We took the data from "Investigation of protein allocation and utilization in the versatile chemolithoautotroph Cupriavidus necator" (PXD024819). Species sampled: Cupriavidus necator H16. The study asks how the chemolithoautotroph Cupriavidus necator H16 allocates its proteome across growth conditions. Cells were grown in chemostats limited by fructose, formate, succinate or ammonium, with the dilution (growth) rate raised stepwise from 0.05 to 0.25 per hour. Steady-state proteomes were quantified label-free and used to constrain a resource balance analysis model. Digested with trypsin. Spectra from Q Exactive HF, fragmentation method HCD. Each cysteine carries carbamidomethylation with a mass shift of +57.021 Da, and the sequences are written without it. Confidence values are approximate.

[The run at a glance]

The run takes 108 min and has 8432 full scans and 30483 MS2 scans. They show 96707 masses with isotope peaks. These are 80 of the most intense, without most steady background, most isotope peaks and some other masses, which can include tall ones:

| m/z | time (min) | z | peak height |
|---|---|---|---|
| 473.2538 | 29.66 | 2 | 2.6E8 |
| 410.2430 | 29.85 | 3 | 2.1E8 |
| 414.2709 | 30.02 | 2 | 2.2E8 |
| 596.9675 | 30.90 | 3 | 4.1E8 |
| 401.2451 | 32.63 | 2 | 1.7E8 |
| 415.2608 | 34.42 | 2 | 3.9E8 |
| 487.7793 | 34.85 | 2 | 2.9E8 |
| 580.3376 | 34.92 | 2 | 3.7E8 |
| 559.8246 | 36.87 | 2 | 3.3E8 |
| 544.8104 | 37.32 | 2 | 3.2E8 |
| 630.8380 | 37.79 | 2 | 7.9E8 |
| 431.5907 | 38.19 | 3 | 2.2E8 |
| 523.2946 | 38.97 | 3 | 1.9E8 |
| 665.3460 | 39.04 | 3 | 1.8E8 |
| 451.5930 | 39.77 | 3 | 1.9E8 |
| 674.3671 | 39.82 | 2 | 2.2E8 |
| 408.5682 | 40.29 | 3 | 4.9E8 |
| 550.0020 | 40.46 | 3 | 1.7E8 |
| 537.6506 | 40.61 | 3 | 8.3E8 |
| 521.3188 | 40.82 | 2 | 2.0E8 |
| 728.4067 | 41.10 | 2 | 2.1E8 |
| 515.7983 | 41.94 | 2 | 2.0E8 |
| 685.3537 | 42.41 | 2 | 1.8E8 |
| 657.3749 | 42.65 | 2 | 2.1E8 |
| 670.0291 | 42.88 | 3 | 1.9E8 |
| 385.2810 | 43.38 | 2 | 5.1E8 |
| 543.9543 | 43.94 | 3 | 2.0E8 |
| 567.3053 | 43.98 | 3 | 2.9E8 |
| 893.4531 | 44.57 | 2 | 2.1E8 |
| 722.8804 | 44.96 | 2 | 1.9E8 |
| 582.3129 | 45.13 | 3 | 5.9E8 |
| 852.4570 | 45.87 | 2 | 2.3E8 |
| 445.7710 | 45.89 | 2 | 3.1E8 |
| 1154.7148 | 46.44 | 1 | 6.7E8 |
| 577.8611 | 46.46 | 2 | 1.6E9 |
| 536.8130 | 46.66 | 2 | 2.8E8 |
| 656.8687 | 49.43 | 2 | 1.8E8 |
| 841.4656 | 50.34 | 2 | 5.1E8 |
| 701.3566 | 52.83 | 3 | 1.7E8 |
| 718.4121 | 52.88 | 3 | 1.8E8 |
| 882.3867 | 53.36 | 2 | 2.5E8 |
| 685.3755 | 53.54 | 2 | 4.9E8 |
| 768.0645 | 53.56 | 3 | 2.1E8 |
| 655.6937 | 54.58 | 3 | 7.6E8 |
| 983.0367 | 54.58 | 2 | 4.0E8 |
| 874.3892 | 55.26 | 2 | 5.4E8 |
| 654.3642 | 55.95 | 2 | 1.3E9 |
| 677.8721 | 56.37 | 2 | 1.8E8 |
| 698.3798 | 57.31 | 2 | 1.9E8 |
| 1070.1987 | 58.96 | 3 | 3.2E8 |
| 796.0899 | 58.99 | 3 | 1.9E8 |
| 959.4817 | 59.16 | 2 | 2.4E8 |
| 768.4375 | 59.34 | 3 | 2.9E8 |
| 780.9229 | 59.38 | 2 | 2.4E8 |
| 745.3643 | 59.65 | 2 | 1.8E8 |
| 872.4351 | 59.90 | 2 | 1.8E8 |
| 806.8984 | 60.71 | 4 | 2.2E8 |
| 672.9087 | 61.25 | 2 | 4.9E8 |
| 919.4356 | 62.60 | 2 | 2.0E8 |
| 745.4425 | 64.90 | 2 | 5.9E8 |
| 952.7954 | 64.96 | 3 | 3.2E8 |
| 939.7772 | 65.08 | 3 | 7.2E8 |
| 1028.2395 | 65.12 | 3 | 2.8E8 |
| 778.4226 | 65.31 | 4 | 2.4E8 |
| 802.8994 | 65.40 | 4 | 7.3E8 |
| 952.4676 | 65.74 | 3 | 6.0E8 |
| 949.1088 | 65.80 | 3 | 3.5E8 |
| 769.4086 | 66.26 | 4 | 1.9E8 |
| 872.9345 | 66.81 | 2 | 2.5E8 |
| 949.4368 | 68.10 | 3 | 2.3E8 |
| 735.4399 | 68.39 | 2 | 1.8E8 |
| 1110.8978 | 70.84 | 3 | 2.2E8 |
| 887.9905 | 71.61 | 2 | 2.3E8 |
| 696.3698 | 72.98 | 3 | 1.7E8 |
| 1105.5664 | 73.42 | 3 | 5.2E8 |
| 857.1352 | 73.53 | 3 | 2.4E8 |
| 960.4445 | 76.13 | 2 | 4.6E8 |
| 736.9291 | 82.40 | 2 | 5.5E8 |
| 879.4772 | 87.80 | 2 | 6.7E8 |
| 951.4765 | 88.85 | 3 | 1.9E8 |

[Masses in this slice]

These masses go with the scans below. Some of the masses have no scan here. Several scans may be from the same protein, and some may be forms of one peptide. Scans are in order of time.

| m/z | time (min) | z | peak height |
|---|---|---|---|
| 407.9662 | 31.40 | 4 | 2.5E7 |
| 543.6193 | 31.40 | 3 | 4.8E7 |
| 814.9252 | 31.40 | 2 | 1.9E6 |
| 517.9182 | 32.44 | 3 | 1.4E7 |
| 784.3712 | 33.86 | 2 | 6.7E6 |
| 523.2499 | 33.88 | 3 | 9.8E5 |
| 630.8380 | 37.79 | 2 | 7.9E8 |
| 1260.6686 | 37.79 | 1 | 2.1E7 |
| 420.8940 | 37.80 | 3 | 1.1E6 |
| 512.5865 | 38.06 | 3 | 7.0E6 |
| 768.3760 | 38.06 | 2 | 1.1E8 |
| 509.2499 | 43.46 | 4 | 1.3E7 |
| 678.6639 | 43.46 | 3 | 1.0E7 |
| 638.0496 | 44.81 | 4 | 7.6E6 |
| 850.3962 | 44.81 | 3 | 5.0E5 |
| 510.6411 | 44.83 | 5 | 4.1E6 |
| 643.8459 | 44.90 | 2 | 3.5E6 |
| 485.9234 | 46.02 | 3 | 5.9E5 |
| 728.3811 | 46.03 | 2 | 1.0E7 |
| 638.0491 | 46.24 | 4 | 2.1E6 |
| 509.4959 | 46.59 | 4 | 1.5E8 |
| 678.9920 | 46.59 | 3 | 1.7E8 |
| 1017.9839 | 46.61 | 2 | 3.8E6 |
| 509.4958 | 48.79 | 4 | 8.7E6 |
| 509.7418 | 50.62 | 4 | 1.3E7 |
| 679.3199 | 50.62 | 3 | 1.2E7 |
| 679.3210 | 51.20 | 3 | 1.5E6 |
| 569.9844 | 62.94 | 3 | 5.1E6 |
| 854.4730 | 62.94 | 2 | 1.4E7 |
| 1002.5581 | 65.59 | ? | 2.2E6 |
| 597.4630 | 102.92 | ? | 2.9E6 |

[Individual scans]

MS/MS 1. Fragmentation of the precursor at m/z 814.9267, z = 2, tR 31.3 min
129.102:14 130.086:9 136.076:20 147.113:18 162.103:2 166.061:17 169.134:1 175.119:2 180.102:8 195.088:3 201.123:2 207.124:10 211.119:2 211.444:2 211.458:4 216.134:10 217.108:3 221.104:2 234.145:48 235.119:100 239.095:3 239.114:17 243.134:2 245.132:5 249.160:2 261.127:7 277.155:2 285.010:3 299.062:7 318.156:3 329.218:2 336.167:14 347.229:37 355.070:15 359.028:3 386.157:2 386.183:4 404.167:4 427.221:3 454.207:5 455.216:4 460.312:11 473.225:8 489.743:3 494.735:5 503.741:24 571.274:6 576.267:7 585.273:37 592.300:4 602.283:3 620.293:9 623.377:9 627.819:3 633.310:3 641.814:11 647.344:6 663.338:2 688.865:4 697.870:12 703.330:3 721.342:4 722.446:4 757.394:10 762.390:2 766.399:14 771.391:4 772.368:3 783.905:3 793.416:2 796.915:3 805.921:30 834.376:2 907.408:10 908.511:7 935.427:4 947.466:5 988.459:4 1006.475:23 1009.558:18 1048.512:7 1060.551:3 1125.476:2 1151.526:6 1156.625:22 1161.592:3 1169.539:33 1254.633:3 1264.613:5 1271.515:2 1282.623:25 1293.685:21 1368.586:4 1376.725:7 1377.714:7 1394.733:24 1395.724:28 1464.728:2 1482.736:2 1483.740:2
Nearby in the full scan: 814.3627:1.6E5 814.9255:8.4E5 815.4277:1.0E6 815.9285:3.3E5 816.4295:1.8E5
Fragment ions:
- y1, 147.113
- y2, 234.145
- y3, 347.229
- y4, 460.312
- y5, 623.377
- y6, 722.446
- y8, 908.511
- y9, 1009.558
- y10, 1156.625
- y11, 1293.685
- y11 2+, 647.344
- y12, 1394.733
- y12 2+, 697.870
- y13 2+, 766.399
- b2, 235.119
- b3, 336.167
- b4, 473.225
- b5, 620.293
- b6, 721.342
- b8, 907.408
- b8 2+, 454.207
- b9, 1006.475
- b9 2+, 503.741
- b10, 1169.539
- b10 2+, 585.273
- b11, 1282.623
- b11 2+, 641.814
- b13, 1482.736
- y1-H2O, 129.102
- y1-NH3, 130.086
- y2-H2O, 216.134
- y3-H2O, 329.218
- y12-H2O, 1376.725
- y12-H2O 2+, 688.865
- y13-H2O 2+, 757.394
- b2-H2O, 217.108
- b3-H2O, 318.156
- b4-H2O, 455.216
- b5-H2O, 602.283
- b6-H2O, 703.330
- b9-H2O, 988.459
- b9-H2O 2+, 494.735
- b10-H2O, 1151.526
- b10-H2O 2+, 576.267
- b11-H2O, 1264.613
- b13-H2O, 1464.728
- a2, 207.124
- a5, 592.300
- a11, 1254.633
- parent-H2O 2+, 805.921
- internal-LS, 201.123
- internal-HT-CO, 211.119
- internal-HT-H2O, 221.104
- internal-HT, 239.114
- internal-YI-CO, 249.160
- internal-YI, 277.155
- internal-THF, 386.183
- imm Y, 136.076
- b13 M+1, 1483.740
Candidate: PHTHFTGEVYILSK
Match confidence: secure, 99%
Protein: Elongation factor Tu (tuf1, Q0K5Z9)

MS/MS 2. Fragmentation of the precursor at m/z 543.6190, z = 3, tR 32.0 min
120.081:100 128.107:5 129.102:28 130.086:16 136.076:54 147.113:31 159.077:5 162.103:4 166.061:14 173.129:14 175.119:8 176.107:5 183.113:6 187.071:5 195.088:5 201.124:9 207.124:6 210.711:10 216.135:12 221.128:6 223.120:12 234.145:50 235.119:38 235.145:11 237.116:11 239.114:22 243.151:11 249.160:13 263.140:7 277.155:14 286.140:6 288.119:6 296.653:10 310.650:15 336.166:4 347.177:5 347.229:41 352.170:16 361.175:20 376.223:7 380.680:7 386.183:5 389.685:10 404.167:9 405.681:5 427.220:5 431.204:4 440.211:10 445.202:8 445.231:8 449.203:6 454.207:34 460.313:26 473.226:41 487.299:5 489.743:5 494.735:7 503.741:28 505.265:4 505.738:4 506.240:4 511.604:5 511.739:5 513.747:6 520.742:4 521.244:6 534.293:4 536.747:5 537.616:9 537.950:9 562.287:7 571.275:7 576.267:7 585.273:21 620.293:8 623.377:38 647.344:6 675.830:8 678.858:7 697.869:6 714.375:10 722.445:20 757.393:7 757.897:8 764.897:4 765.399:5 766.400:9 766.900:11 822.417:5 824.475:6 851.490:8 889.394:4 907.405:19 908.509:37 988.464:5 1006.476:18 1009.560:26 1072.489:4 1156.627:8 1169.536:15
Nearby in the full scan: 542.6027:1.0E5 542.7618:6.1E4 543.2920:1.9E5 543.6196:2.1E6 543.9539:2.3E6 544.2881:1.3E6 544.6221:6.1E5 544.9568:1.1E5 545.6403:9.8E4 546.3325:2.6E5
Same neutral mass as scan 1, in a different charge state. Recurring here: scan 1's y5, y6, y8, y9, y10, y11 2+, y12 2+ and y13 2+.
Fragment ions:
- y1, 147.113
- y2, 234.145
- y3, 347.229
- y4, 460.313
- y5, 623.377
- y6, 722.445
- y7, 851.490
- y8, 908.509
- y9, 1009.560
- y10, 1156.627
- y11 2+, 647.344
- y12 2+, 697.869
- y13 2+, 766.400
- b2, 235.119
- b3, 336.166
- b4, 473.226
- b4 2+, 237.116
- b5, 620.293
- b5 2+, 310.650
- b6 2+, 361.175
- b7 2+, 389.685
- b8, 907.405
- b8 2+, 454.207
- b9, 1006.476
- b9 2+, 503.741
- b10, 1169.536
- b10 2+, 585.273
- y1-H2O, 129.102
- y1-NH3, 130.086
- y2-H2O, 216.135
- y13-H2O 2+, 757.393
- b6-H2O 2+, 352.170
- b7-H2O 2+, 380.680
- b8-H2O, 889.394
- b8-H2O 2+, 445.202
- b9-H2O, 988.464
- b9-H2O 2+, 494.735
- b10-H2O 2+, 576.267
- a2, 207.124
- a4, 445.231
- parent-H2O 3+, 537.616
- internal-TG, 159.077
- internal-LS-CO, 173.129
- internal-LS-H2O, 183.113
- internal-GE, 187.071
- internal-LS, 201.124
- internal-VY-CO, 235.145
- internal-HT, 239.114
- internal-YI-CO, 249.160
- internal-VY, 263.140
- internal-YI, 277.155
- internal-GEV, 286.140
- internal-TGE, 288.119
- internal-VYI, 376.223
- internal-THF, 386.183
- internal-GEVY, 449.203
- internal-EVYI, 505.265
- imm F, 120.081
- imm Y, 136.076
- parent-H2O 3+ M+1, 537.950
- y13-H2O 2+ M+1, 757.897
- y13 2+ M+1, 766.900
Candidate: PHTHFTGEVYILSK
Match confidence: secure, 99%
Protein: Elongation factor Tu (tuf1, Q0K5Z9)

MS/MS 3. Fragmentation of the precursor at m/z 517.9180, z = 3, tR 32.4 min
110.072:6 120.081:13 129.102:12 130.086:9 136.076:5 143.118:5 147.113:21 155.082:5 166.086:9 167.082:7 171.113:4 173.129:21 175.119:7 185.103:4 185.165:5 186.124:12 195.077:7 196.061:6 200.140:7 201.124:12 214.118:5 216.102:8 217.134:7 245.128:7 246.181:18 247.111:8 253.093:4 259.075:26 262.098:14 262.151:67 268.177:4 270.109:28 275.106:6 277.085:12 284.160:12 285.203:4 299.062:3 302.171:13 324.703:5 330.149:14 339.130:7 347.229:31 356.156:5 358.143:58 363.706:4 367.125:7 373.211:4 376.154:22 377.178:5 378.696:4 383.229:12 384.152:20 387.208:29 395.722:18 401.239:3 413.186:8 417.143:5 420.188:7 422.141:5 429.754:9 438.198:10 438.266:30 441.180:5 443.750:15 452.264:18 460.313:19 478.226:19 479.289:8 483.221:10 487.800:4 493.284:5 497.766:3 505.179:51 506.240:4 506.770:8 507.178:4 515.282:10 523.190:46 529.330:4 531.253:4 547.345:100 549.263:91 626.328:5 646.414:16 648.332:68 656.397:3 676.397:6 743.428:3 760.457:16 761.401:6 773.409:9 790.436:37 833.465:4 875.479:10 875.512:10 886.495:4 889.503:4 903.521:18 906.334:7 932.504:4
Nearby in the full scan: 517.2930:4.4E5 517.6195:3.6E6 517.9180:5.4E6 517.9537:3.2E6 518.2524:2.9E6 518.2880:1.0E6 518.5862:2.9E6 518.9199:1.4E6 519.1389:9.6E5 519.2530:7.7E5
Fragment ions:
- y1, 147.113
- y2, 246.181
- y3, 347.229
- y4, 460.313
- y5, 547.345
- y6, 646.414
- y7, 760.457
- y8, 875.479
- y9, 932.504
- y10 2+, 515.282
- b2, 277.085
- b3, 376.154
- b4, 523.190
- b8, 906.334
- y1-H2O, 129.102
- y1-NH3, 130.086
- y5-H2O, 529.330
- y7-NH3, 743.428
- y10-NH3 2+, 506.770
- b2-H2O, 259.075
- b3-H2O, 358.143
- b4-H2O, 505.179
- internal-PGD, 270.109
- internal-SIT-H2O, 284.160
- internal-SIT, 302.171
- internal-PGDN, 384.152
- internal-VSIT, 401.239
- internal-M(+15.99)PGD, 417.143
- internal-PGDNV, 483.221
Candidate: EM(+15.99)VM(+15.99)PGDNVSITVK
Match confidence: secure, 99%
Protein: Elongation factor Tu (tuf1, Q0K5Z9)
Likely interfering peptide: KRPFFNIVATDSR (3+), giving y1 175.119, y2 262.151, b2 285.203, y3 377.178, y4 478.226, y5 549.263, y6 648.332, b5 676.397, b6 790.436, b7 903.521

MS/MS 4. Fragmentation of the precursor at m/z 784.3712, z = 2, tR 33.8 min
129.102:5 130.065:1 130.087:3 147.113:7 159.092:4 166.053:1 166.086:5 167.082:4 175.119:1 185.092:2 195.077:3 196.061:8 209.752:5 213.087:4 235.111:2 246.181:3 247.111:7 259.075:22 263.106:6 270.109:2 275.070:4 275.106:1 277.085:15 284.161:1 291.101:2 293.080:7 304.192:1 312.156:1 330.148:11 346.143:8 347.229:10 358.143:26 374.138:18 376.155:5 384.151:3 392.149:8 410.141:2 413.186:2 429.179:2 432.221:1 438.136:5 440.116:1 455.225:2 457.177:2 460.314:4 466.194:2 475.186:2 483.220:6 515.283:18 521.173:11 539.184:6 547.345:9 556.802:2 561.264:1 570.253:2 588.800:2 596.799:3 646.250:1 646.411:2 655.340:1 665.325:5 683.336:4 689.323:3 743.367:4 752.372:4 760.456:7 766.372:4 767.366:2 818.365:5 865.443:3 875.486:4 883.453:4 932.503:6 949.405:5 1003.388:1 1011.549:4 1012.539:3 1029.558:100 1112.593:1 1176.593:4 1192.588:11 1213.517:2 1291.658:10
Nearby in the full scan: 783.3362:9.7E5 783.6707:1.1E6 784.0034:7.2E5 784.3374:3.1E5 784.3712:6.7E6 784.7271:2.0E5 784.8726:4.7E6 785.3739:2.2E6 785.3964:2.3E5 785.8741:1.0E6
Relative to scan 3, this peptide measures about 16.00 Da heavier. The peaks in common include that scan's y3, y4, y5, y6, y7, y8, y9 and y10 2+. Moved by the same mass: scan 3's b4 to 539.184.
Fragment ions:
- y1, 147.113
- y2, 246.181
- y3, 347.229
- y4, 460.314
- y5, 547.345
- y6, 646.411
- y7, 760.456
- y8, 875.486
- y9, 932.503
- y10, 1029.558
- y10 2+, 515.283
- y11, 1192.588
- y11 2+, 596.799
- y12, 1291.658
- b2, 277.085
- b3, 376.155
- b4, 539.184
- y1-H2O, 129.102
- y1-NH3, 130.087
- y10-H2O, 1011.549
- y10-NH3, 1012.539
- b2-CH4SO, 213.087
- b2-H2O, 259.075
- b3-CH4SO, 312.156
- b3-H2O, 358.143
- b4-CH4SO, 475.186
- b4-H2O, 521.173
- b9-H2O, 1003.388
- parent-CH4SO 2+, 752.372
- internal-VM(+31.99)-CO, 235.111
- internal-M(+15.99)V, 247.111
- internal-VM(+31.99), 263.106
- internal-PGD, 270.109
- internal-PGDN, 384.151
- internal-M(+15.99)VM(+31.99), 410.141
- internal-PGDNV, 483.220
- internal-PGDNVS, 570.253
Candidate: EM(+15.99)VM(+31.99)PGDNVSITVK
Match confidence: probable, 90%
Protein: Elongation factor Tu (tuf1, Q0K5Z9)

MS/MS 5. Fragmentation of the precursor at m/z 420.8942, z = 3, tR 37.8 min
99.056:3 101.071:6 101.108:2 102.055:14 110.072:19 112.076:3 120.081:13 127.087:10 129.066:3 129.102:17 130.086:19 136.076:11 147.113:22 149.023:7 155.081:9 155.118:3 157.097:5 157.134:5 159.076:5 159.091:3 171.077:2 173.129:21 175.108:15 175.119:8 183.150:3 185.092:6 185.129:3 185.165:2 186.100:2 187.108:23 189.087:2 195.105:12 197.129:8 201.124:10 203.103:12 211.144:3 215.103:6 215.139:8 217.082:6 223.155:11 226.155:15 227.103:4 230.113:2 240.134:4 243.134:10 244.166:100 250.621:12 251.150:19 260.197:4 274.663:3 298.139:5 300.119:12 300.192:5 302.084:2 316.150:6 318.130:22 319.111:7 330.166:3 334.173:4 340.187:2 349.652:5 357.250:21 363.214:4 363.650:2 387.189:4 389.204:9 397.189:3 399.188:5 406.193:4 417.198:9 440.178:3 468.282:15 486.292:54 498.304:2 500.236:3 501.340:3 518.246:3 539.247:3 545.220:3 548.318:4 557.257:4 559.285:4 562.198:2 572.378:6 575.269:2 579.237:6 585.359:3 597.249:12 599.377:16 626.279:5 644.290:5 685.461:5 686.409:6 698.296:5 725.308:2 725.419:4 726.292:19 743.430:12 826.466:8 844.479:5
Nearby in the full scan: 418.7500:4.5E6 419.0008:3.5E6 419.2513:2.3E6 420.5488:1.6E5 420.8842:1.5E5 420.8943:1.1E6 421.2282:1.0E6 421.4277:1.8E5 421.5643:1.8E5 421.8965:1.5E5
Fragment ions:
- y1, 147.113
- y2, 244.166
- y3, 357.250
- y4, 486.292
- y5, 599.377
- y5 2+, 300.192
- y6, 686.409
- y7, 743.430
- y8, 844.479
- b2, 203.103
- b3, 318.130
- b4, 417.198
- b5, 518.246
- b6, 575.269
- y1-H2O, 129.102
- y1-NH3, 130.086
- y2-H2O, 226.155
- y4-H2O, 468.282
- y7-H2O, 725.419
- y7-H2O 2+, 363.214
- y8-H2O, 826.466
- b2-H2O, 185.092
- b3-H2O, 300.119
- b4-H2O, 399.188
- b5-H2O, 500.236
- b6-H2O, 557.257
- b7-H2O, 644.290
- a2, 175.108
- a4, 389.204
- internal-TG, 159.076
- internal-VT-CO, 173.129
- internal-LP-CO, 183.150
- internal-DV-CO, 187.108
- internal-TD-CO, 189.087
- internal-VT, 201.124
- internal-LP, 211.144
- internal-DV, 215.103
- internal-IE-CO, 215.139
- internal-TD, 217.082
- internal-IE, 243.134
- internal-TDV-H2O, 298.139
- internal-TDV, 316.150
- internal-SIE, 330.166
- internal-ELP, 340.187
- internal-GSIE, 387.189
- imm K, 101.108
- imm E, 102.055
Candidate: TTDVTGSIELPK
Match confidence: secure, 99%
Protein: Elongation factor Tu (tuf1, Q0K5Z9)

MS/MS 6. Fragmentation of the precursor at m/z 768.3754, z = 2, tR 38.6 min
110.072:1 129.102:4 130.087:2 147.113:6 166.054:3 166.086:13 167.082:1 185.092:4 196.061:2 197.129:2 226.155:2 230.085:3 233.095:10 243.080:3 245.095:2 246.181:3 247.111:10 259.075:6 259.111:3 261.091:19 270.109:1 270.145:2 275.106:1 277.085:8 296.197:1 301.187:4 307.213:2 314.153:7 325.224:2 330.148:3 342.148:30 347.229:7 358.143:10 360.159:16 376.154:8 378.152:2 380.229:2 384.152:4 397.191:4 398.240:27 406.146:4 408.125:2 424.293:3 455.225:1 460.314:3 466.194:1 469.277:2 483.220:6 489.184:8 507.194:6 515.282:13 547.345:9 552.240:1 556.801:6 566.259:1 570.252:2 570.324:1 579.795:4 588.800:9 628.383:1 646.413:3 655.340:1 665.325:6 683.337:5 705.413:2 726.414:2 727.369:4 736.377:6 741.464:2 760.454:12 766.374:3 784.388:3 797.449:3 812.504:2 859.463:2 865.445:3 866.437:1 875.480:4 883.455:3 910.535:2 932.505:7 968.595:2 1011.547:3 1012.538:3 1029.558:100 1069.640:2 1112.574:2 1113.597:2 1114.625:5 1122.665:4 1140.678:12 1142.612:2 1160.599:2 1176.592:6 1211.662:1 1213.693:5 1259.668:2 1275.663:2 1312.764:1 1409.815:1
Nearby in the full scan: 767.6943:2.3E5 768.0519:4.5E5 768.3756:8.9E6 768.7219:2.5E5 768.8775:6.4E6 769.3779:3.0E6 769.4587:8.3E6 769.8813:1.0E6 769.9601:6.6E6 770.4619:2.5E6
Relative to scan 3, the neutral mass is about 16.00 Da lighter. Recurring here: scan 3's y3, y4, y5, y6, y7, y8, y9 and y10 2+. Moved by the same mass: that scan's b2 to 261.091, b3 to 360.159, b4 to 507.194.
Fragment ions:
- y1, 147.113
- y2, 246.181
- y3, 347.229
- y4, 460.314
- y5, 547.345
- y6, 646.413
- y7, 760.454
- y8, 875.480
- y9, 932.505
- y10, 1029.558
- y10 2+, 515.282
- y11, 1176.592
- y11 2+, 588.800
- y12, 1275.663
- b2, 261.091
- b3, 360.159
- b4, 507.194
- y1-H2O, 129.102
- y1-NH3, 130.087
- y10-H2O, 1011.547
- y10-NH3, 1012.538
- y11-CH4SO 2+, 556.801
- y11-H2O 2+, 579.795
- y12-CH4SO, 1211.662
- b2-H2O, 243.080
- b3-H2O, 342.148
- b4-H2O, 489.184
- a2, 233.095
- parent-CH4SO 2+, 736.377
- internal-M(+15.99)P, 245.095
- internal-VM(+15.99), 247.111
- internal-PGD, 270.109
- internal-MVM(+15.99), 378.152
- internal-PGDN, 384.152
- internal-PGDNV, 483.220
- internal-PGDNVS, 570.252
Candidate: EMVM(+15.99)PGDNVSITVK
Match confidence: probable, 95%
Protein: Elongation factor Tu (tuf1, Q0K5Z9)

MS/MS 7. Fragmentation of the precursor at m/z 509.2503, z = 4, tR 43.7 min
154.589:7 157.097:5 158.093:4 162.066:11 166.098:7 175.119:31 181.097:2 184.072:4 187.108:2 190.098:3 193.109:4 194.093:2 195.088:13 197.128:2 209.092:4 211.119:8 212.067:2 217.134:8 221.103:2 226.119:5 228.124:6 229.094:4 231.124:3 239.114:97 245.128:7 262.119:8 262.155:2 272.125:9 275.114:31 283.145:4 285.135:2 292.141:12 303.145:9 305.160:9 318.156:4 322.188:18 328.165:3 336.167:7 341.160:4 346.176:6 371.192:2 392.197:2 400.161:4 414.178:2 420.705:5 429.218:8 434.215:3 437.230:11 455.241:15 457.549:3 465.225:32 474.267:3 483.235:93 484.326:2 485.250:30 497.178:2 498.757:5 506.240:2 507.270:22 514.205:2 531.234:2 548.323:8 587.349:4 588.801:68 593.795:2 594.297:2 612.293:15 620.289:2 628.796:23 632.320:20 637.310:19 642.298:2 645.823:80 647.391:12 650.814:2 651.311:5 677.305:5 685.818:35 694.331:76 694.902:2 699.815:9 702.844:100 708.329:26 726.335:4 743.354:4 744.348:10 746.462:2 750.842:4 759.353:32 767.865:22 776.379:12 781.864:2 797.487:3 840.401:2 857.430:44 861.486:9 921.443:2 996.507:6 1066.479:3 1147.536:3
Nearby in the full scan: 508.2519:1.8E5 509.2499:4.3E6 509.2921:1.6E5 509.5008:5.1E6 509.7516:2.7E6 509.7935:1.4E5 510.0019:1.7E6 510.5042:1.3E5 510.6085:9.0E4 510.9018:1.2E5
Fragment ions:
- y1, 175.119
- y2, 322.188
- y3, 485.250
- y4, 632.320
- y6, 857.430
- y6 2+, 429.218
- y7 2+, 507.270
- y8 2+, 588.801
- y9 2+, 645.823
- y10 2+, 702.844
- y11 2+, 776.379
- b2, 239.114
- b3, 336.167
- b4, 483.235
- b6, 744.348
- y1-NH3, 158.093
- y2-NH3, 305.160
- y5-NH3, 743.354
- y6-NH3, 840.401
- y6-NH3 2+, 420.705
- y7-NH3, 996.507
- y7-NH3 2+, 498.757
- y9-NH3 2+, 637.310
- y10-NH3 2+, 694.331
- y11-NH3 2+, 767.865
- b2-H2O, 221.103
- b3-H2O, 318.156
- b4-H2O, 465.225
- b5-H2O, 612.293
- b6-H2O, 726.335
- b10-H2O 2+, 628.796
- a2, 211.119
- a4, 455.241
- internal-PF-CO, 217.134
- internal-PQ, 226.119
- internal-NN, 229.094
- internal-PF, 245.128
- internal-FN, 262.119
- internal-TPF-H2O, 328.165
- internal-TPF, 346.176
- internal-PFF, 392.197
- internal-NYR, 434.215
- internal-PFFN, 506.240
Candidate: HTPFFNNYRPQFYFR
Match confidence: secure, 99%
Protein: Elongation factor Tu (tuf1, Q0K5Z9)

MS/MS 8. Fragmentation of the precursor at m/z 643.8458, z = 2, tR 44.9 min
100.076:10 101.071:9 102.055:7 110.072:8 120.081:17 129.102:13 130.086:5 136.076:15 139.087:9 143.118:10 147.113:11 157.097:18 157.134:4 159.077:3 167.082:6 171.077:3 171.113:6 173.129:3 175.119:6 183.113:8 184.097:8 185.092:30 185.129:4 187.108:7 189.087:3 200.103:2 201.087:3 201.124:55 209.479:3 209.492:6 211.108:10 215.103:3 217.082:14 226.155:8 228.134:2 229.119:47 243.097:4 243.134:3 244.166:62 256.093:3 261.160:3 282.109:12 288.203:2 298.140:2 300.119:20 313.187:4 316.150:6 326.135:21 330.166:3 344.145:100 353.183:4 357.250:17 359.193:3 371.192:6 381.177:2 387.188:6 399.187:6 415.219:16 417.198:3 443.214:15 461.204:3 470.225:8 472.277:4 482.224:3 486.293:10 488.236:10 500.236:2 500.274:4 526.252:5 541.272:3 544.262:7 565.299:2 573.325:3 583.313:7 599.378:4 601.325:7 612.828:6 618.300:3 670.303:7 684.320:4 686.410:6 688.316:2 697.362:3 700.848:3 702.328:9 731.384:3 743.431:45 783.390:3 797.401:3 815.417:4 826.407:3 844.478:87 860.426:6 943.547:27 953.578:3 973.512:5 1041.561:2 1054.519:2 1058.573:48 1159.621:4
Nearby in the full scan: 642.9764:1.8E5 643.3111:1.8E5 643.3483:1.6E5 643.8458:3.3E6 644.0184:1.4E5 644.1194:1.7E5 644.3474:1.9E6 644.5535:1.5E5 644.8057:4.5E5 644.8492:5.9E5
Against scan 5, this peptide measures about 26.02 Da heavier. Shared peaks include scan 5's y1, y2, y3, y4, y5, y6, y7 and y8. Shifted by that mass: that scan's b2 to 229.119, b3 to 344.145, b4 to 443.214, b5 to 544.262.
Fragment ions:
- y1, 147.113
- y2, 244.166
- y3, 357.250
- y4, 486.293
- y5, 599.378
- y6, 686.410
- y7, 743.431
- y8, 844.478
- y9, 943.547
- y9 2+, 472.277
- y10, 1058.573
- y11, 1159.621
- b2, 229.119
- b3, 344.145
- b4, 443.214
- b5, 544.262
- b7, 688.316
- y1-H2O, 129.102
- y1-NH3, 130.086
- y2-H2O, 226.155
- b2-H2O, 211.108
- b3-H2O, 326.135
- b5-H2O, 526.252
- b7-H2O, 670.303
- b8-H2O, 783.390
- a1, 100.076
- a2, 201.124
- a3, 316.150
- a4, 415.219
- internal-TG, 159.077
- internal-DV-CO, 187.108
- internal-TD-CO, 189.087
- internal-DV, 215.103
- internal-TD, 217.082
- internal-IE, 243.134
- internal-SIE, 330.166
- internal-TGSI, 359.193
- internal-GSIE, 387.188
- internal-TDVT, 417.198
- imm E, 102.055
Candidate: (+26.02)-TTDVTGSIELPK
Match confidence: favoured, 80%
Protein: Elongation factor Tu (tuf1, Q0K5Z9), if the peptide is right

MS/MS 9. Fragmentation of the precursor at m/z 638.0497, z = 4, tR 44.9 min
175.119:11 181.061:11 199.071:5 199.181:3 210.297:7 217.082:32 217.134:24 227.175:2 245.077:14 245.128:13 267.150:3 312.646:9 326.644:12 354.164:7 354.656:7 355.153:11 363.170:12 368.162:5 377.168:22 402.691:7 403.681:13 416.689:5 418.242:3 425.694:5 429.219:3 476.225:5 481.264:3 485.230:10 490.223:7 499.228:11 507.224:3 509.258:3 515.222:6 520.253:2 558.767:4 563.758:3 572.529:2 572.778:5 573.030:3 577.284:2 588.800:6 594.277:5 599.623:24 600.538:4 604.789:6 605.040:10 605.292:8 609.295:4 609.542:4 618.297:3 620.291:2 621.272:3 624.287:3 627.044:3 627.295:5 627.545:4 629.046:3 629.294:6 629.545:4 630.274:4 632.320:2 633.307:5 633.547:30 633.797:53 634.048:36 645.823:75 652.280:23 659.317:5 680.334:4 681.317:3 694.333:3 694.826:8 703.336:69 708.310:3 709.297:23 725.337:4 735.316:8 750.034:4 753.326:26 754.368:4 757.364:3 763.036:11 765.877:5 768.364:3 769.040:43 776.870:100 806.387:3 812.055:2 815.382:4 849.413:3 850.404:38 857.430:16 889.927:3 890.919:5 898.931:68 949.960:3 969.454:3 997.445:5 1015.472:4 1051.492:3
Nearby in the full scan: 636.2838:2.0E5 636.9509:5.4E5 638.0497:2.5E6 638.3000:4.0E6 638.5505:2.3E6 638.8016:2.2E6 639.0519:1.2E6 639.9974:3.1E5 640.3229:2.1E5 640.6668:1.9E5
Compared with scan 7, this peptide measures about 515.20 Da heavier. Recurring here: scan 7's y1, y4, y6, y6 2+, y8 2+ and y9 2+.
Fragment ions:
- y1, 175.119
- y4, 632.320
- y6, 857.430
- y6 2+, 429.219
- y8 2+, 588.800
- y9 2+, 645.823
- y10 2+, 703.336
- y11 2+, 776.870
- y12 2+, 850.404
- y13 2+, 898.931
- y13 3+, 599.623
- y14 3+, 633.307
- y17 3+, 750.034
- y18 3+, 769.040
- y19 3+, 812.055
- y19 4+, 609.295
- b2, 245.077
- b5, 515.222
- b6, 652.280
- b6 2+, 326.644
- b7, 753.326
- b7 2+, 377.168
- b8 2+, 425.694
- b9, 997.445
- b9 2+, 499.228
- b11 2+, 630.274
- y10-NH3 2+, 694.826
- y11-NH3 2+, 768.364
- b7-H2O, 735.316
- b7-H2O 2+, 368.162
- b8-H2O 2+, 416.689
- b9-H2O 2+, 490.223
- b10-H2O 2+, 563.758
- b11-H2O 2+, 621.272
- a2, 217.082
- a6, 624.287
- a7, 725.337
- a9, 969.454
- parent-H2O 4+, 633.547
- parent-NH3 4+, 633.797
- internal-PF-CO, 217.134
- internal-PF, 245.128
- internal-PFFN(+0.98), 507.224
- y19 4+ M+1, 609.542
- parent-NH3 4+ M+1, 634.048
Candidate: DEGGRHTPFFN(+0.98)NYRPQFYFR
Match confidence: secure, 98%
Protein: Elongation factor Tu (tuf1, Q0K5Z9)

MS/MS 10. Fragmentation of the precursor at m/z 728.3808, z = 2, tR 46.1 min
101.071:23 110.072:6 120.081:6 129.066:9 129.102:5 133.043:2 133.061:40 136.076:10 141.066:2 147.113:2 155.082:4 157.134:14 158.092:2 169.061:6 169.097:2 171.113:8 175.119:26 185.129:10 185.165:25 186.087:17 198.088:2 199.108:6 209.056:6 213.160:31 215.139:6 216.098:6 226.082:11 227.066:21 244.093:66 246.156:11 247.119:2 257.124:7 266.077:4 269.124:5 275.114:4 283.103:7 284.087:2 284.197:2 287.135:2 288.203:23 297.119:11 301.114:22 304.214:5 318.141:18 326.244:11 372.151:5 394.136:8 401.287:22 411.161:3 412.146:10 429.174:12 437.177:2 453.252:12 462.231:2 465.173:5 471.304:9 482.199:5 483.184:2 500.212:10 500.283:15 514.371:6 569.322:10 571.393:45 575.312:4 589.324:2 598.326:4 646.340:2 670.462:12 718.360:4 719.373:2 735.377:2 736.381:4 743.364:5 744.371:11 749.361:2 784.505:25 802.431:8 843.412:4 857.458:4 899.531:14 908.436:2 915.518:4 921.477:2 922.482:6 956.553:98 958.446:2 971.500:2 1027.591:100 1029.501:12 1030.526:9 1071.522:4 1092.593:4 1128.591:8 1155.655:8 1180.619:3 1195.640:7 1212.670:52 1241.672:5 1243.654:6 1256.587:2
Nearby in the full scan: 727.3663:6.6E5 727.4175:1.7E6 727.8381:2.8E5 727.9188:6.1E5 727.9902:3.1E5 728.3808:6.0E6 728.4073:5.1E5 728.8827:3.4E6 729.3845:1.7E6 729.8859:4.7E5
Fragment ions:
- y1, 175.119
- y2, 288.203
- y3, 401.287
- y4, 514.371
- y5, 571.393
- y6, 670.462
- y7, 784.505
- y8, 899.531
- y9, 956.553
- y10, 1027.591
- y11, 1155.655
- y12, 1212.670
- b2, 244.093
- b3, 301.114
- b4, 429.174
- b5, 500.212
- y1-NH3, 158.092
- y11-H2O 2+, 569.322
- y12-NH3, 1195.640
- y12-NH3 2+, 598.326
- b2-H2O, 226.082
- b2-NH3, 227.066
- b3-H2O, 283.103
- b3-NH3, 284.087
- b4-H2O, 411.161
- b4-NH3, 412.146
- b5-H2O, 482.199
- b5-NH3, 483.184
- a2, 216.098
- parent-H2O 2+, 719.373
- internal-AG, 129.066
- internal-GL, 171.113
- internal-QG, 186.087
- internal-GQA, 257.124
- internal-GLL, 284.197
- internal-QAGD, 372.151
- imm Q, 101.071
Candidate: DQGQAGDNVGLLLR
Match confidence: secure, 99%
Protein: Elongation factor Tu (tuf1, Q0K5Z9)

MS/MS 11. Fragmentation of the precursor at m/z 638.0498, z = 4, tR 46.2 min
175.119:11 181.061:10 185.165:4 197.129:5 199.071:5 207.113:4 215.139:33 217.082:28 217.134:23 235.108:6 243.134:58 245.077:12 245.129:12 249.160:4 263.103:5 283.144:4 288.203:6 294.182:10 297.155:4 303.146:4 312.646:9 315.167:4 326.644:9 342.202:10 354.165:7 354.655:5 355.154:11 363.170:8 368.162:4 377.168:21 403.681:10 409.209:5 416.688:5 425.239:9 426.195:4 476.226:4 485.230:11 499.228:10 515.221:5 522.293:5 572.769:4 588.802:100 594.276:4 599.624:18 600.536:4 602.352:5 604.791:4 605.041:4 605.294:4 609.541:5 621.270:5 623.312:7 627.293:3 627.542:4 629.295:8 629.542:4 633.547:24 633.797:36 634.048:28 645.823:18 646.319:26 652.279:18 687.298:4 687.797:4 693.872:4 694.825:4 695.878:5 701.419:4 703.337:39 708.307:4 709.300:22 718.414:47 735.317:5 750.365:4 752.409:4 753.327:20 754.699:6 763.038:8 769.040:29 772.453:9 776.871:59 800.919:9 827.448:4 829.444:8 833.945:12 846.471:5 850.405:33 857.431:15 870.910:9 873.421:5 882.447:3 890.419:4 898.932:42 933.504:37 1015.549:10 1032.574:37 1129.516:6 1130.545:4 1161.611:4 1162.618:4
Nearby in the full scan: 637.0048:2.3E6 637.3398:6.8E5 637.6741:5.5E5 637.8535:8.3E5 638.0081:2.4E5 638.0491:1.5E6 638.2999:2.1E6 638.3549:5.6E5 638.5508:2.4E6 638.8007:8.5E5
Same precursor as scan 9. A modification may sit on another residue here, which would move the fragments between the two sites. The peaks in common include scan 9's y6, y8 2+, y10 2+, y11 2+, y12 2+, y13 2+, y13 3+ and y18 3+.
Fragment ions:
- y1, 175.119
- y6, 857.431
- y8 2+, 588.802
- y9 2+, 646.319
- y10 2+, 703.337
- y11 2+, 776.871
- y12 2+, 850.405
- y13 2+, 898.932
- y13 3+, 599.624
- y18 3+, 769.040
- b2, 245.077
- b5, 515.221
- b6, 652.279
- b6 2+, 326.644
- b7, 753.327
- b7 2+, 377.168
- b9 2+, 499.228
- b12 2+, 687.298
- y10-NH3 2+, 694.825
- y13-NH3 2+, 890.419
- b7-H2O, 735.317
- b7-H2O 2+, 368.162
- b8-H2O 2+, 416.688
- b11-NH3 2+, 621.270
- a2, 217.082
- parent-H2O 4+, 633.547
- parent-NH3 4+, 633.797
- internal-PF-CO, 217.134
- internal-PF, 245.129
- parent-NH3 4+ M+1, 634.048
- b12 2+ M+1, 687.797
Candidate: DEGGRHTPFFNN(+0.98)YRPQFYFR
Match confidence: favoured, 70%
Competing matches: DEGGRHTPFFN(+0.98)NYRPQFYFR (outside chance, 30%)
Protein: Elongation factor Tu (tuf1, Q0K5Z9)

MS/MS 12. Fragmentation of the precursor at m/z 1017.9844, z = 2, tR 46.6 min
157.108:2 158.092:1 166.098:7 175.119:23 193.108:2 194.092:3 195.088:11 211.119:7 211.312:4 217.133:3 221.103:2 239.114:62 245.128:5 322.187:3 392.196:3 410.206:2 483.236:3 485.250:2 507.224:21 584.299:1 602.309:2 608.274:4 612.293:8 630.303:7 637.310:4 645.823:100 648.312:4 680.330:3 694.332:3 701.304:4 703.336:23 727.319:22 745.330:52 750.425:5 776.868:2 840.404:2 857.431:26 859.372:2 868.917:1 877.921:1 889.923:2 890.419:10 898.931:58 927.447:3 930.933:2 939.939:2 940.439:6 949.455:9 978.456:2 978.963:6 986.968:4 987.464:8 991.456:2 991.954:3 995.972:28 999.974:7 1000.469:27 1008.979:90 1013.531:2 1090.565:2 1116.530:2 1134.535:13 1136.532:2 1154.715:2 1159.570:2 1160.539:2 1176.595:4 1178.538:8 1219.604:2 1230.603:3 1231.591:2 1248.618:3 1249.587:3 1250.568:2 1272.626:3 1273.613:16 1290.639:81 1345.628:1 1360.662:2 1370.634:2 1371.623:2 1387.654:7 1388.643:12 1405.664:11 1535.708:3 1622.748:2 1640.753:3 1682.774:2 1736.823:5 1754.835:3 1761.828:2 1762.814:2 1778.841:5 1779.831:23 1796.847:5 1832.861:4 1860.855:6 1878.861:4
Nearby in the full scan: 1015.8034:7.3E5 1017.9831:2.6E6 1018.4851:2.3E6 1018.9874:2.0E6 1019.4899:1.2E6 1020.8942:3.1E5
Against scan 7, the neutral mass is about 0.98 Da heavier. Shared peaks include scan 7's b2, b4, y1, y2, y3, y6 and y9 2+. Moved by the same mass, divided by the ion's charge: that scan's b6 to 745.330, y10 2+ to 703.336, y11 2+ to 776.868.
Fragment ions:
- y1, 175.119
- y2, 322.187
- y3, 485.250
- y6, 857.431
- y7, 1013.531
- y8, 1176.595
- y9, 1290.639
- y9 2+, 645.823
- y10, 1405.664
- y10 2+, 703.336
- y11 2+, 776.868
- y13, 1796.847
- y13 2+, 898.931
- y14 2+, 949.455
- b2, 239.114
- b4, 483.236
- b5, 630.303
- b6, 745.330
- b7, 859.372
- b9, 1178.538
- b14, 1860.855
- b14 2+, 930.933
- y1-H2O, 157.108
- y1-NH3, 158.092
- y6-NH3, 840.404
- y8-NH3, 1159.570
- y9-NH3, 1273.613
- y9-NH3 2+, 637.310
- y10-NH3, 1388.643
- y11-NH3, 1535.708
- y12-NH3, 1682.774
- y13-NH3, 1779.831
- y13-NH3 2+, 890.419
- b2-H2O, 221.103
- b5-H2O, 612.293
- b6-H2O, 727.319
- a2, 211.119
- a5, 602.309
- a14, 1832.861
- parent-H2O 2+, 1008.979
- internal-PF-CO, 217.133
- internal-PF, 245.128
- internal-PFF, 392.196
- internal-PFFN(+0.98), 507.224
Candidate: HTPFFN(+0.98)NYRPQFYFR
Match confidence: secure, 99%
Protein: Elongation factor Tu (tuf1, Q0K5Z9)

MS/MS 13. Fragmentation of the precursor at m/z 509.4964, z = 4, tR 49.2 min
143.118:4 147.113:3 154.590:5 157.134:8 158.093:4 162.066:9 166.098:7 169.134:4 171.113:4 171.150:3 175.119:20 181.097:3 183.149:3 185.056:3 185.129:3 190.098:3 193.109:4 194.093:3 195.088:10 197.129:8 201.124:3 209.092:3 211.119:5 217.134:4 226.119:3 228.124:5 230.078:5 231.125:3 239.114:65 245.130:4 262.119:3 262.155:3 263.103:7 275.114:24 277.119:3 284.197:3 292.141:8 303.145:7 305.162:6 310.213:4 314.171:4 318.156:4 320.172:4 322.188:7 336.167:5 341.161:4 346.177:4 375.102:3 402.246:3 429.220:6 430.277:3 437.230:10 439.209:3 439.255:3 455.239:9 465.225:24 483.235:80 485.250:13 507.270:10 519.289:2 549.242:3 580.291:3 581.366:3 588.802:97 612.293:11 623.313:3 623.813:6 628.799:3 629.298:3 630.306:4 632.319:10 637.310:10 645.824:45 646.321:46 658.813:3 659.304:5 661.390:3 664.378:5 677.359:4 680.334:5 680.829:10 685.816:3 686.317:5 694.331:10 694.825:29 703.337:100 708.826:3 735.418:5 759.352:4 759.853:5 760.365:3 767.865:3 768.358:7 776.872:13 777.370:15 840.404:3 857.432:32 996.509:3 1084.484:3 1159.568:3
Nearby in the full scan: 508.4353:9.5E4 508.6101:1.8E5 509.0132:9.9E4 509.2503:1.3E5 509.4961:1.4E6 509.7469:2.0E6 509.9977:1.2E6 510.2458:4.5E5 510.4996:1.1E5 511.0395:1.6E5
Same neutral mass as scan 12, in a different charge state, but 3 min later. A modification may sit on another residue here, which would move the fragments between the two sites. Recurring here: that scan's b4, b5, y1, y2, y3, y6, y10 2+ and y11 2+.
Fragment ions:
- y1, 175.119
- y2, 322.188
- y3, 485.250
- y4, 632.319
- y6, 857.432
- y6 2+, 429.220
- y7 2+, 507.270
- y8 2+, 588.802
- y9 2+, 646.321
- y10 2+, 703.337
- y11 2+, 776.872
- b2, 239.114
- b3, 336.167
- b4, 483.235
- b5, 630.306
- y1-NH3, 158.093
- y2-NH3, 305.162
- y6-NH3, 840.404
- y7-NH3, 996.509
- y8-NH3, 1159.568
- y8-NH3 2+, 580.291
- y10-NH3 2+, 694.825
- y11-NH3 2+, 768.358
- b3-H2O, 318.156
- b4-H2O, 465.225
- b5-H2O, 612.293
- b10-H2O 2+, 629.298
- a2, 211.119
- a4, 455.239
- internal-PF-CO, 217.134
- internal-PQ, 226.119
- internal-NN(+0.98), 230.078
- internal-PF, 245.130
- internal-FN, 262.119
- internal-YR, 320.172
- internal-TPF, 346.177
- internal-NN(+0.98)YR, 549.242
- y11 2+ M+1, 777.370
Candidate: HTPFFNN(+0.98)YRPQFYFR
Match confidence: uncertain, 55%
Competing matches: HTPFFN(+0.98)NYRPQFYFR (uncertain, 40%)
Protein: Elongation factor Tu (tuf1, Q0K5Z9)

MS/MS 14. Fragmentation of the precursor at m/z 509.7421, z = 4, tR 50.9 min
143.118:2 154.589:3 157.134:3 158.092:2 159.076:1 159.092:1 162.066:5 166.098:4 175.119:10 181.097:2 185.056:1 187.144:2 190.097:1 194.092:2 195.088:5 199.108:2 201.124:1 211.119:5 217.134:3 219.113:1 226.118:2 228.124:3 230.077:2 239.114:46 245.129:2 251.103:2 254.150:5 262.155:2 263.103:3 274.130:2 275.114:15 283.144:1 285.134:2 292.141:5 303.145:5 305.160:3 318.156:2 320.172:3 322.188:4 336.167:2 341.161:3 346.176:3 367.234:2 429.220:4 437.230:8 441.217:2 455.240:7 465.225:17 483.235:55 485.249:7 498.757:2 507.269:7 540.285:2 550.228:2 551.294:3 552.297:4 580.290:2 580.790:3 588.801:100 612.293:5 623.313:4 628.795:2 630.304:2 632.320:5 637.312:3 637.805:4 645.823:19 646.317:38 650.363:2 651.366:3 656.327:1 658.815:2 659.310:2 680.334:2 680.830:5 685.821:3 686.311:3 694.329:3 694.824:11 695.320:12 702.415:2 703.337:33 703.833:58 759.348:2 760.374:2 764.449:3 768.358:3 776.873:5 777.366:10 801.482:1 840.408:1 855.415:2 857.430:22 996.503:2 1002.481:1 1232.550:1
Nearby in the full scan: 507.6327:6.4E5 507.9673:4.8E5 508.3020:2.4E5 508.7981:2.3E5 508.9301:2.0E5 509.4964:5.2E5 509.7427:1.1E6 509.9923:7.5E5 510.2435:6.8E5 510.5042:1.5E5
Relative to scan 12, the neutral mass is about 0.99 Da heavier. Shared peaks include that scan's b2, b4, b5, y1, y2, y3 and y6. Shifted by that mass, divided by the ion's charge: scan 12's y9 2+ to 646.317, y10 2+ to 703.833, y11 2+ to 777.366.
Fragment ions:
- y1, 175.119
- y2, 322.188
- y3, 485.249
- y4, 632.320
- y5, 760.374
- y6, 857.430
- y6 2+, 429.220
- y7 2+, 507.269
- y8 2+, 588.801
- y9 2+, 646.317
- y10 2+, 703.833
- y11 2+, 777.366
- b2, 239.114
- b3, 336.167
- b4, 483.235
- b5, 630.304
- y1-NH3, 158.092
- y2-NH3, 305.160
- y6-NH3, 840.408
- y7-NH3, 996.503
- y7-NH3 2+, 498.757
- y8-NH3 2+, 580.290
- y9-NH3 2+, 637.805
- y10-NH3 2+, 695.320
- b3-H2O, 318.156
- b4-H2O, 465.225
- b5-H2O, 612.293
- a2, 211.119
- a4, 455.240
- internal-TP-H2O, 181.097
- internal-TP, 199.108
- internal-PF-CO, 217.134
- internal-PQ, 226.118
- internal-PF, 245.129
- internal-FN(+0.98), 263.103
- internal-YR, 320.172
- internal-TPF, 346.176
- internal-N(+0.98)N(+0.98)YR, 550.228
- y8-NH3 2+ M+1, 580.790
Candidate: HTPFFN(+0.98)N(+0.98)YRPQFYFR
Match confidence: secure, 98%
Protein: Elongation factor Tu (tuf1, Q0K5Z9)

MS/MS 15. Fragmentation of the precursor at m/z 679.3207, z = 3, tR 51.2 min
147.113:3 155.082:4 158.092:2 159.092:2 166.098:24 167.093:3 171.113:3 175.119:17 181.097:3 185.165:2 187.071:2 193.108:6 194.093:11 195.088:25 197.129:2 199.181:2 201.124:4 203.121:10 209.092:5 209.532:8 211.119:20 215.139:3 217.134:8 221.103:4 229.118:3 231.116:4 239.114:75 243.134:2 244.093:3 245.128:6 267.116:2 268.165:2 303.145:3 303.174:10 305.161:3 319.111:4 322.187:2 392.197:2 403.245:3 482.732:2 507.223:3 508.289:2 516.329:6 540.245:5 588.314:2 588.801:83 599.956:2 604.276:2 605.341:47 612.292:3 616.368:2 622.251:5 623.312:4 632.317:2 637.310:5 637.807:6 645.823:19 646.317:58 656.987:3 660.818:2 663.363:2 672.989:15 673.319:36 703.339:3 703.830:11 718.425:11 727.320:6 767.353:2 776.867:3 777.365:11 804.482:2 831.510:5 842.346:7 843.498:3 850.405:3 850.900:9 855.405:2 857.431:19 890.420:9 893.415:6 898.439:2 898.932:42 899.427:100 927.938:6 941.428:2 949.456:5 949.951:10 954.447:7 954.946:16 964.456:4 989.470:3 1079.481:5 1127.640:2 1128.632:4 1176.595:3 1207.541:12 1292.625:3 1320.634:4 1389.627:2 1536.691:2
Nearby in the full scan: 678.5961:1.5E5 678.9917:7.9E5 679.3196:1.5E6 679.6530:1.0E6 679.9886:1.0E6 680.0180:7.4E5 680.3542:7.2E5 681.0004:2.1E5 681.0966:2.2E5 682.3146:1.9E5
The same neutral mass as scan 14, at another charge and at about the same time. Shared peaks include scan 14's y1, y2, y4, y6, y8 2+, y9 2+, y10 2+ and y11 2+.
Fragment ions:
- y1, 175.119
- y2, 322.187
- y4, 632.317
- y6, 857.431
- y8, 1176.595
- y8 2+, 588.801
- y9 2+, 646.317
- y10 2+, 703.830
- y11 2+, 777.365
- y12 2+, 850.900
- y13 2+, 899.427
- y13 3+, 599.956
- y14 2+, 949.951
- b2, 239.114
- y1-NH3, 158.092
- y2-NH3, 305.161
- y9-NH3 2+, 637.807
- y10-NH3, 1389.627
- y11-NH3, 1536.691
- y14-NH3 2+, 941.428
- b2-H2O, 221.103
- b5-H2O, 612.292
- b6-H2O, 727.320
- b7-H2O, 842.346
- b12-H2O 2+, 767.353
- a2, 211.119
- parent-H2O 3+, 673.319
- internal-PF-CO, 217.134
- internal-PF, 245.128
- internal-PFF, 392.197
- internal-PFFN(+0.98), 507.223
- internal-PFFN(+0.98)N(+0.98), 622.251
Candidate: HTPFFN(+0.98)N(+0.98)YRPQFYFR
Match confidence: secure, 99%
Protein: Elongation factor Tu (tuf1, Q0K5Z9)

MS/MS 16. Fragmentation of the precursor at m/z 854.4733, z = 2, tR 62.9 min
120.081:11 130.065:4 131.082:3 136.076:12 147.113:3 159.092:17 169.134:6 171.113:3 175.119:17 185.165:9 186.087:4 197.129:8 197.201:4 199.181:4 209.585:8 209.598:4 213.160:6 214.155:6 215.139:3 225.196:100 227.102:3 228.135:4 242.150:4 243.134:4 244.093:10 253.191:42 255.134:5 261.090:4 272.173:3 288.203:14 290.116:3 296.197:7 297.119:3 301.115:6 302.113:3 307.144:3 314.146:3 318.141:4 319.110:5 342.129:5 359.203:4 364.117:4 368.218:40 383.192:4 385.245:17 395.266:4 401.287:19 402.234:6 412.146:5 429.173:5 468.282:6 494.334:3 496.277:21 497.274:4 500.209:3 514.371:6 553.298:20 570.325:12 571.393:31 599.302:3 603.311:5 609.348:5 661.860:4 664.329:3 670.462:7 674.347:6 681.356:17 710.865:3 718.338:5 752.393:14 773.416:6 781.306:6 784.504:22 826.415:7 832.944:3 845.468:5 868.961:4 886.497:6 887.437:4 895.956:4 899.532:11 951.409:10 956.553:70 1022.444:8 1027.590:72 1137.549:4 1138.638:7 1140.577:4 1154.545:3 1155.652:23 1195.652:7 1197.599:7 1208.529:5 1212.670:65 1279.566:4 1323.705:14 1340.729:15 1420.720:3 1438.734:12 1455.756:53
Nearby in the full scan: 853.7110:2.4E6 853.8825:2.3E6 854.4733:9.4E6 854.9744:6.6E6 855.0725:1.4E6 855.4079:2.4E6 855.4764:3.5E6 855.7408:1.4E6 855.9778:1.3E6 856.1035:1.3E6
Relative to scan 10, this peptide measures about 252.18 Da heavier. Shared peaks include scan 10's y5, y6, y7, y8, y9, y10, y11 and y12. Shifted by that mass: that scan's b2 to 496.277 (b4 here), b3 to 553.298 (b5 here), b4 to 681.356 (b6 here), b5 to 752.393 (b7 here).
Fragment ions:
- y1, 175.119
- y2, 288.203
- y3, 401.287
- y4, 514.371
- y5, 571.393
- y6, 670.462
- y7, 784.504
- y8, 899.532
- y9, 956.553
- y10, 1027.590
- y11, 1155.652
- y12, 1212.670
- y13, 1340.729
- y14, 1455.756
- b2, 253.191
- b3, 368.218
- b4, 496.277
- b5, 553.298
- b6, 681.356
- b7, 752.393
- b11, 1137.549
- y12-NH3, 1195.652
- y13-NH3, 1323.705
- y13-H2O 2+, 661.860
- y14-NH3, 1438.734
- b6-NH3, 664.329
- a2, 225.196
- a4, 468.282
- parent-H2O 2+, 845.468
- internal-GL, 171.113
- internal-QG, 186.087
- internal-DQ, 244.093
- internal-DQG, 301.115
- internal-QGQ, 314.146
- internal-DQGQ, 429.173
Candidate: (+26.02)-LLDQGQAGDNVGLLLR
Match confidence: probable, 85%
Protein: Elongation factor Tu (tuf1, Q0K5Z9)

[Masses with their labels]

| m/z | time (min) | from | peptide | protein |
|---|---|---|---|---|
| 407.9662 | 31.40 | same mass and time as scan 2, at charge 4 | PHTHFTGEVYILSK | tuf1 |
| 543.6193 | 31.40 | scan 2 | PHTHFTGEVYILSK | tuf1 |
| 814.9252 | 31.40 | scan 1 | PHTHFTGEVYILSK | tuf1 |
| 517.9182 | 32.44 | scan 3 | EM(+15.99)VM(+15.99)PGDNVSITVK | tuf1 |
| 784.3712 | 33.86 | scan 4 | EM(+15.99)VM(+31.99)PGDNVSITVK | tuf1 |
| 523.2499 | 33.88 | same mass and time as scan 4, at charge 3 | EM(+15.99)VM(+31.99)PGDNVSITVK | tuf1 |
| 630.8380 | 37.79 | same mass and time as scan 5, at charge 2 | TTDVTGSIELPK | tuf1 |
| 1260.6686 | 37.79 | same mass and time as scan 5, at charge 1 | TTDVTGSIELPK | tuf1 |
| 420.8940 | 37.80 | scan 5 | TTDVTGSIELPK | tuf1 |
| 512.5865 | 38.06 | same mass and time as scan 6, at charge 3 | EMVM(+15.99)PGDNVSITVK | tuf1 |
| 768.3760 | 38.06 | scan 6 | EMVM(+15.99)PGDNVSITVK | tuf1 |
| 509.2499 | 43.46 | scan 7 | HTPFFNNYRPQFYFR | tuf1 |
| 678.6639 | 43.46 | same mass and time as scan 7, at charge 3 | HTPFFNNYRPQFYFR | tuf1 |
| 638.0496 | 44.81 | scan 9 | DEGGRHTPFFN(+0.98)NYRPQFYFR | tuf1 |
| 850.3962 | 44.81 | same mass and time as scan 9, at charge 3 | DEGGRHTPFFN(+0.98)NYRPQFYFR | tuf1 |
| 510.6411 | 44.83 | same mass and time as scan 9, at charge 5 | DEGGRHTPFFN(+0.98)NYRPQFYFR | tuf1 |
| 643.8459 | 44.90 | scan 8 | (+26.02)-TTDVTGSIELPK (uncertain) | tuf1, if the peptide is right |
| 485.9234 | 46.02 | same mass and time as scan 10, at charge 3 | DQGQAGDNVGLLLR | tuf1 |
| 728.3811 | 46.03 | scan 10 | DQGQAGDNVGLLLR | tuf1 |
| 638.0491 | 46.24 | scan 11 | DEGGRHTPFFNN(+0.98)YRPQFYFR (site uncertain) | tuf1 |
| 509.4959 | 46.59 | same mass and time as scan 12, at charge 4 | HTPFFN(+0.98)NYRPQFYFR | tuf1 |
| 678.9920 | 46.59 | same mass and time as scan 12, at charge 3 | HTPFFN(+0.98)NYRPQFYFR | tuf1 |
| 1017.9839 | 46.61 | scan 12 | HTPFFN(+0.98)NYRPQFYFR | tuf1 |
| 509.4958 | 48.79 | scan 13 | HTPFFNN(+0.98)YRPQFYFR (site uncertain) | tuf1 |
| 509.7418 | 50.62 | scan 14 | HTPFFN(+0.98)N(+0.98)YRPQFYFR | tuf1 |
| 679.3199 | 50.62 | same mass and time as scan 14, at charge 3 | HTPFFN(+0.98)N(+0.98)YRPQFYFR | tuf1 |
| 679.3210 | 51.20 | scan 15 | HTPFFN(+0.98)N(+0.98)YRPQFYFR | tuf1 |
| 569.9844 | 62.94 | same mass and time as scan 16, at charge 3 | (+26.02)-LLDQGQAGDNVGLLLR | tuf1 |
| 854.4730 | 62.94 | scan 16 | (+26.02)-LLDQGQAGDNVGLLLR | tuf1 |
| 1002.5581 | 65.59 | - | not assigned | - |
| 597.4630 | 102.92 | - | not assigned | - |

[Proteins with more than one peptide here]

- Scans 1, 2, 3, 4, 5, 6, 7, 9, 10, 11, 12, 13, 14, 15 and 16: 7 peptides of Elongation factor Tu (tuf1, Q0K5Z9). These scans cover residues 267-282, 303-348 and 351-364 of its 396 residues. Scan 8 may belong here too.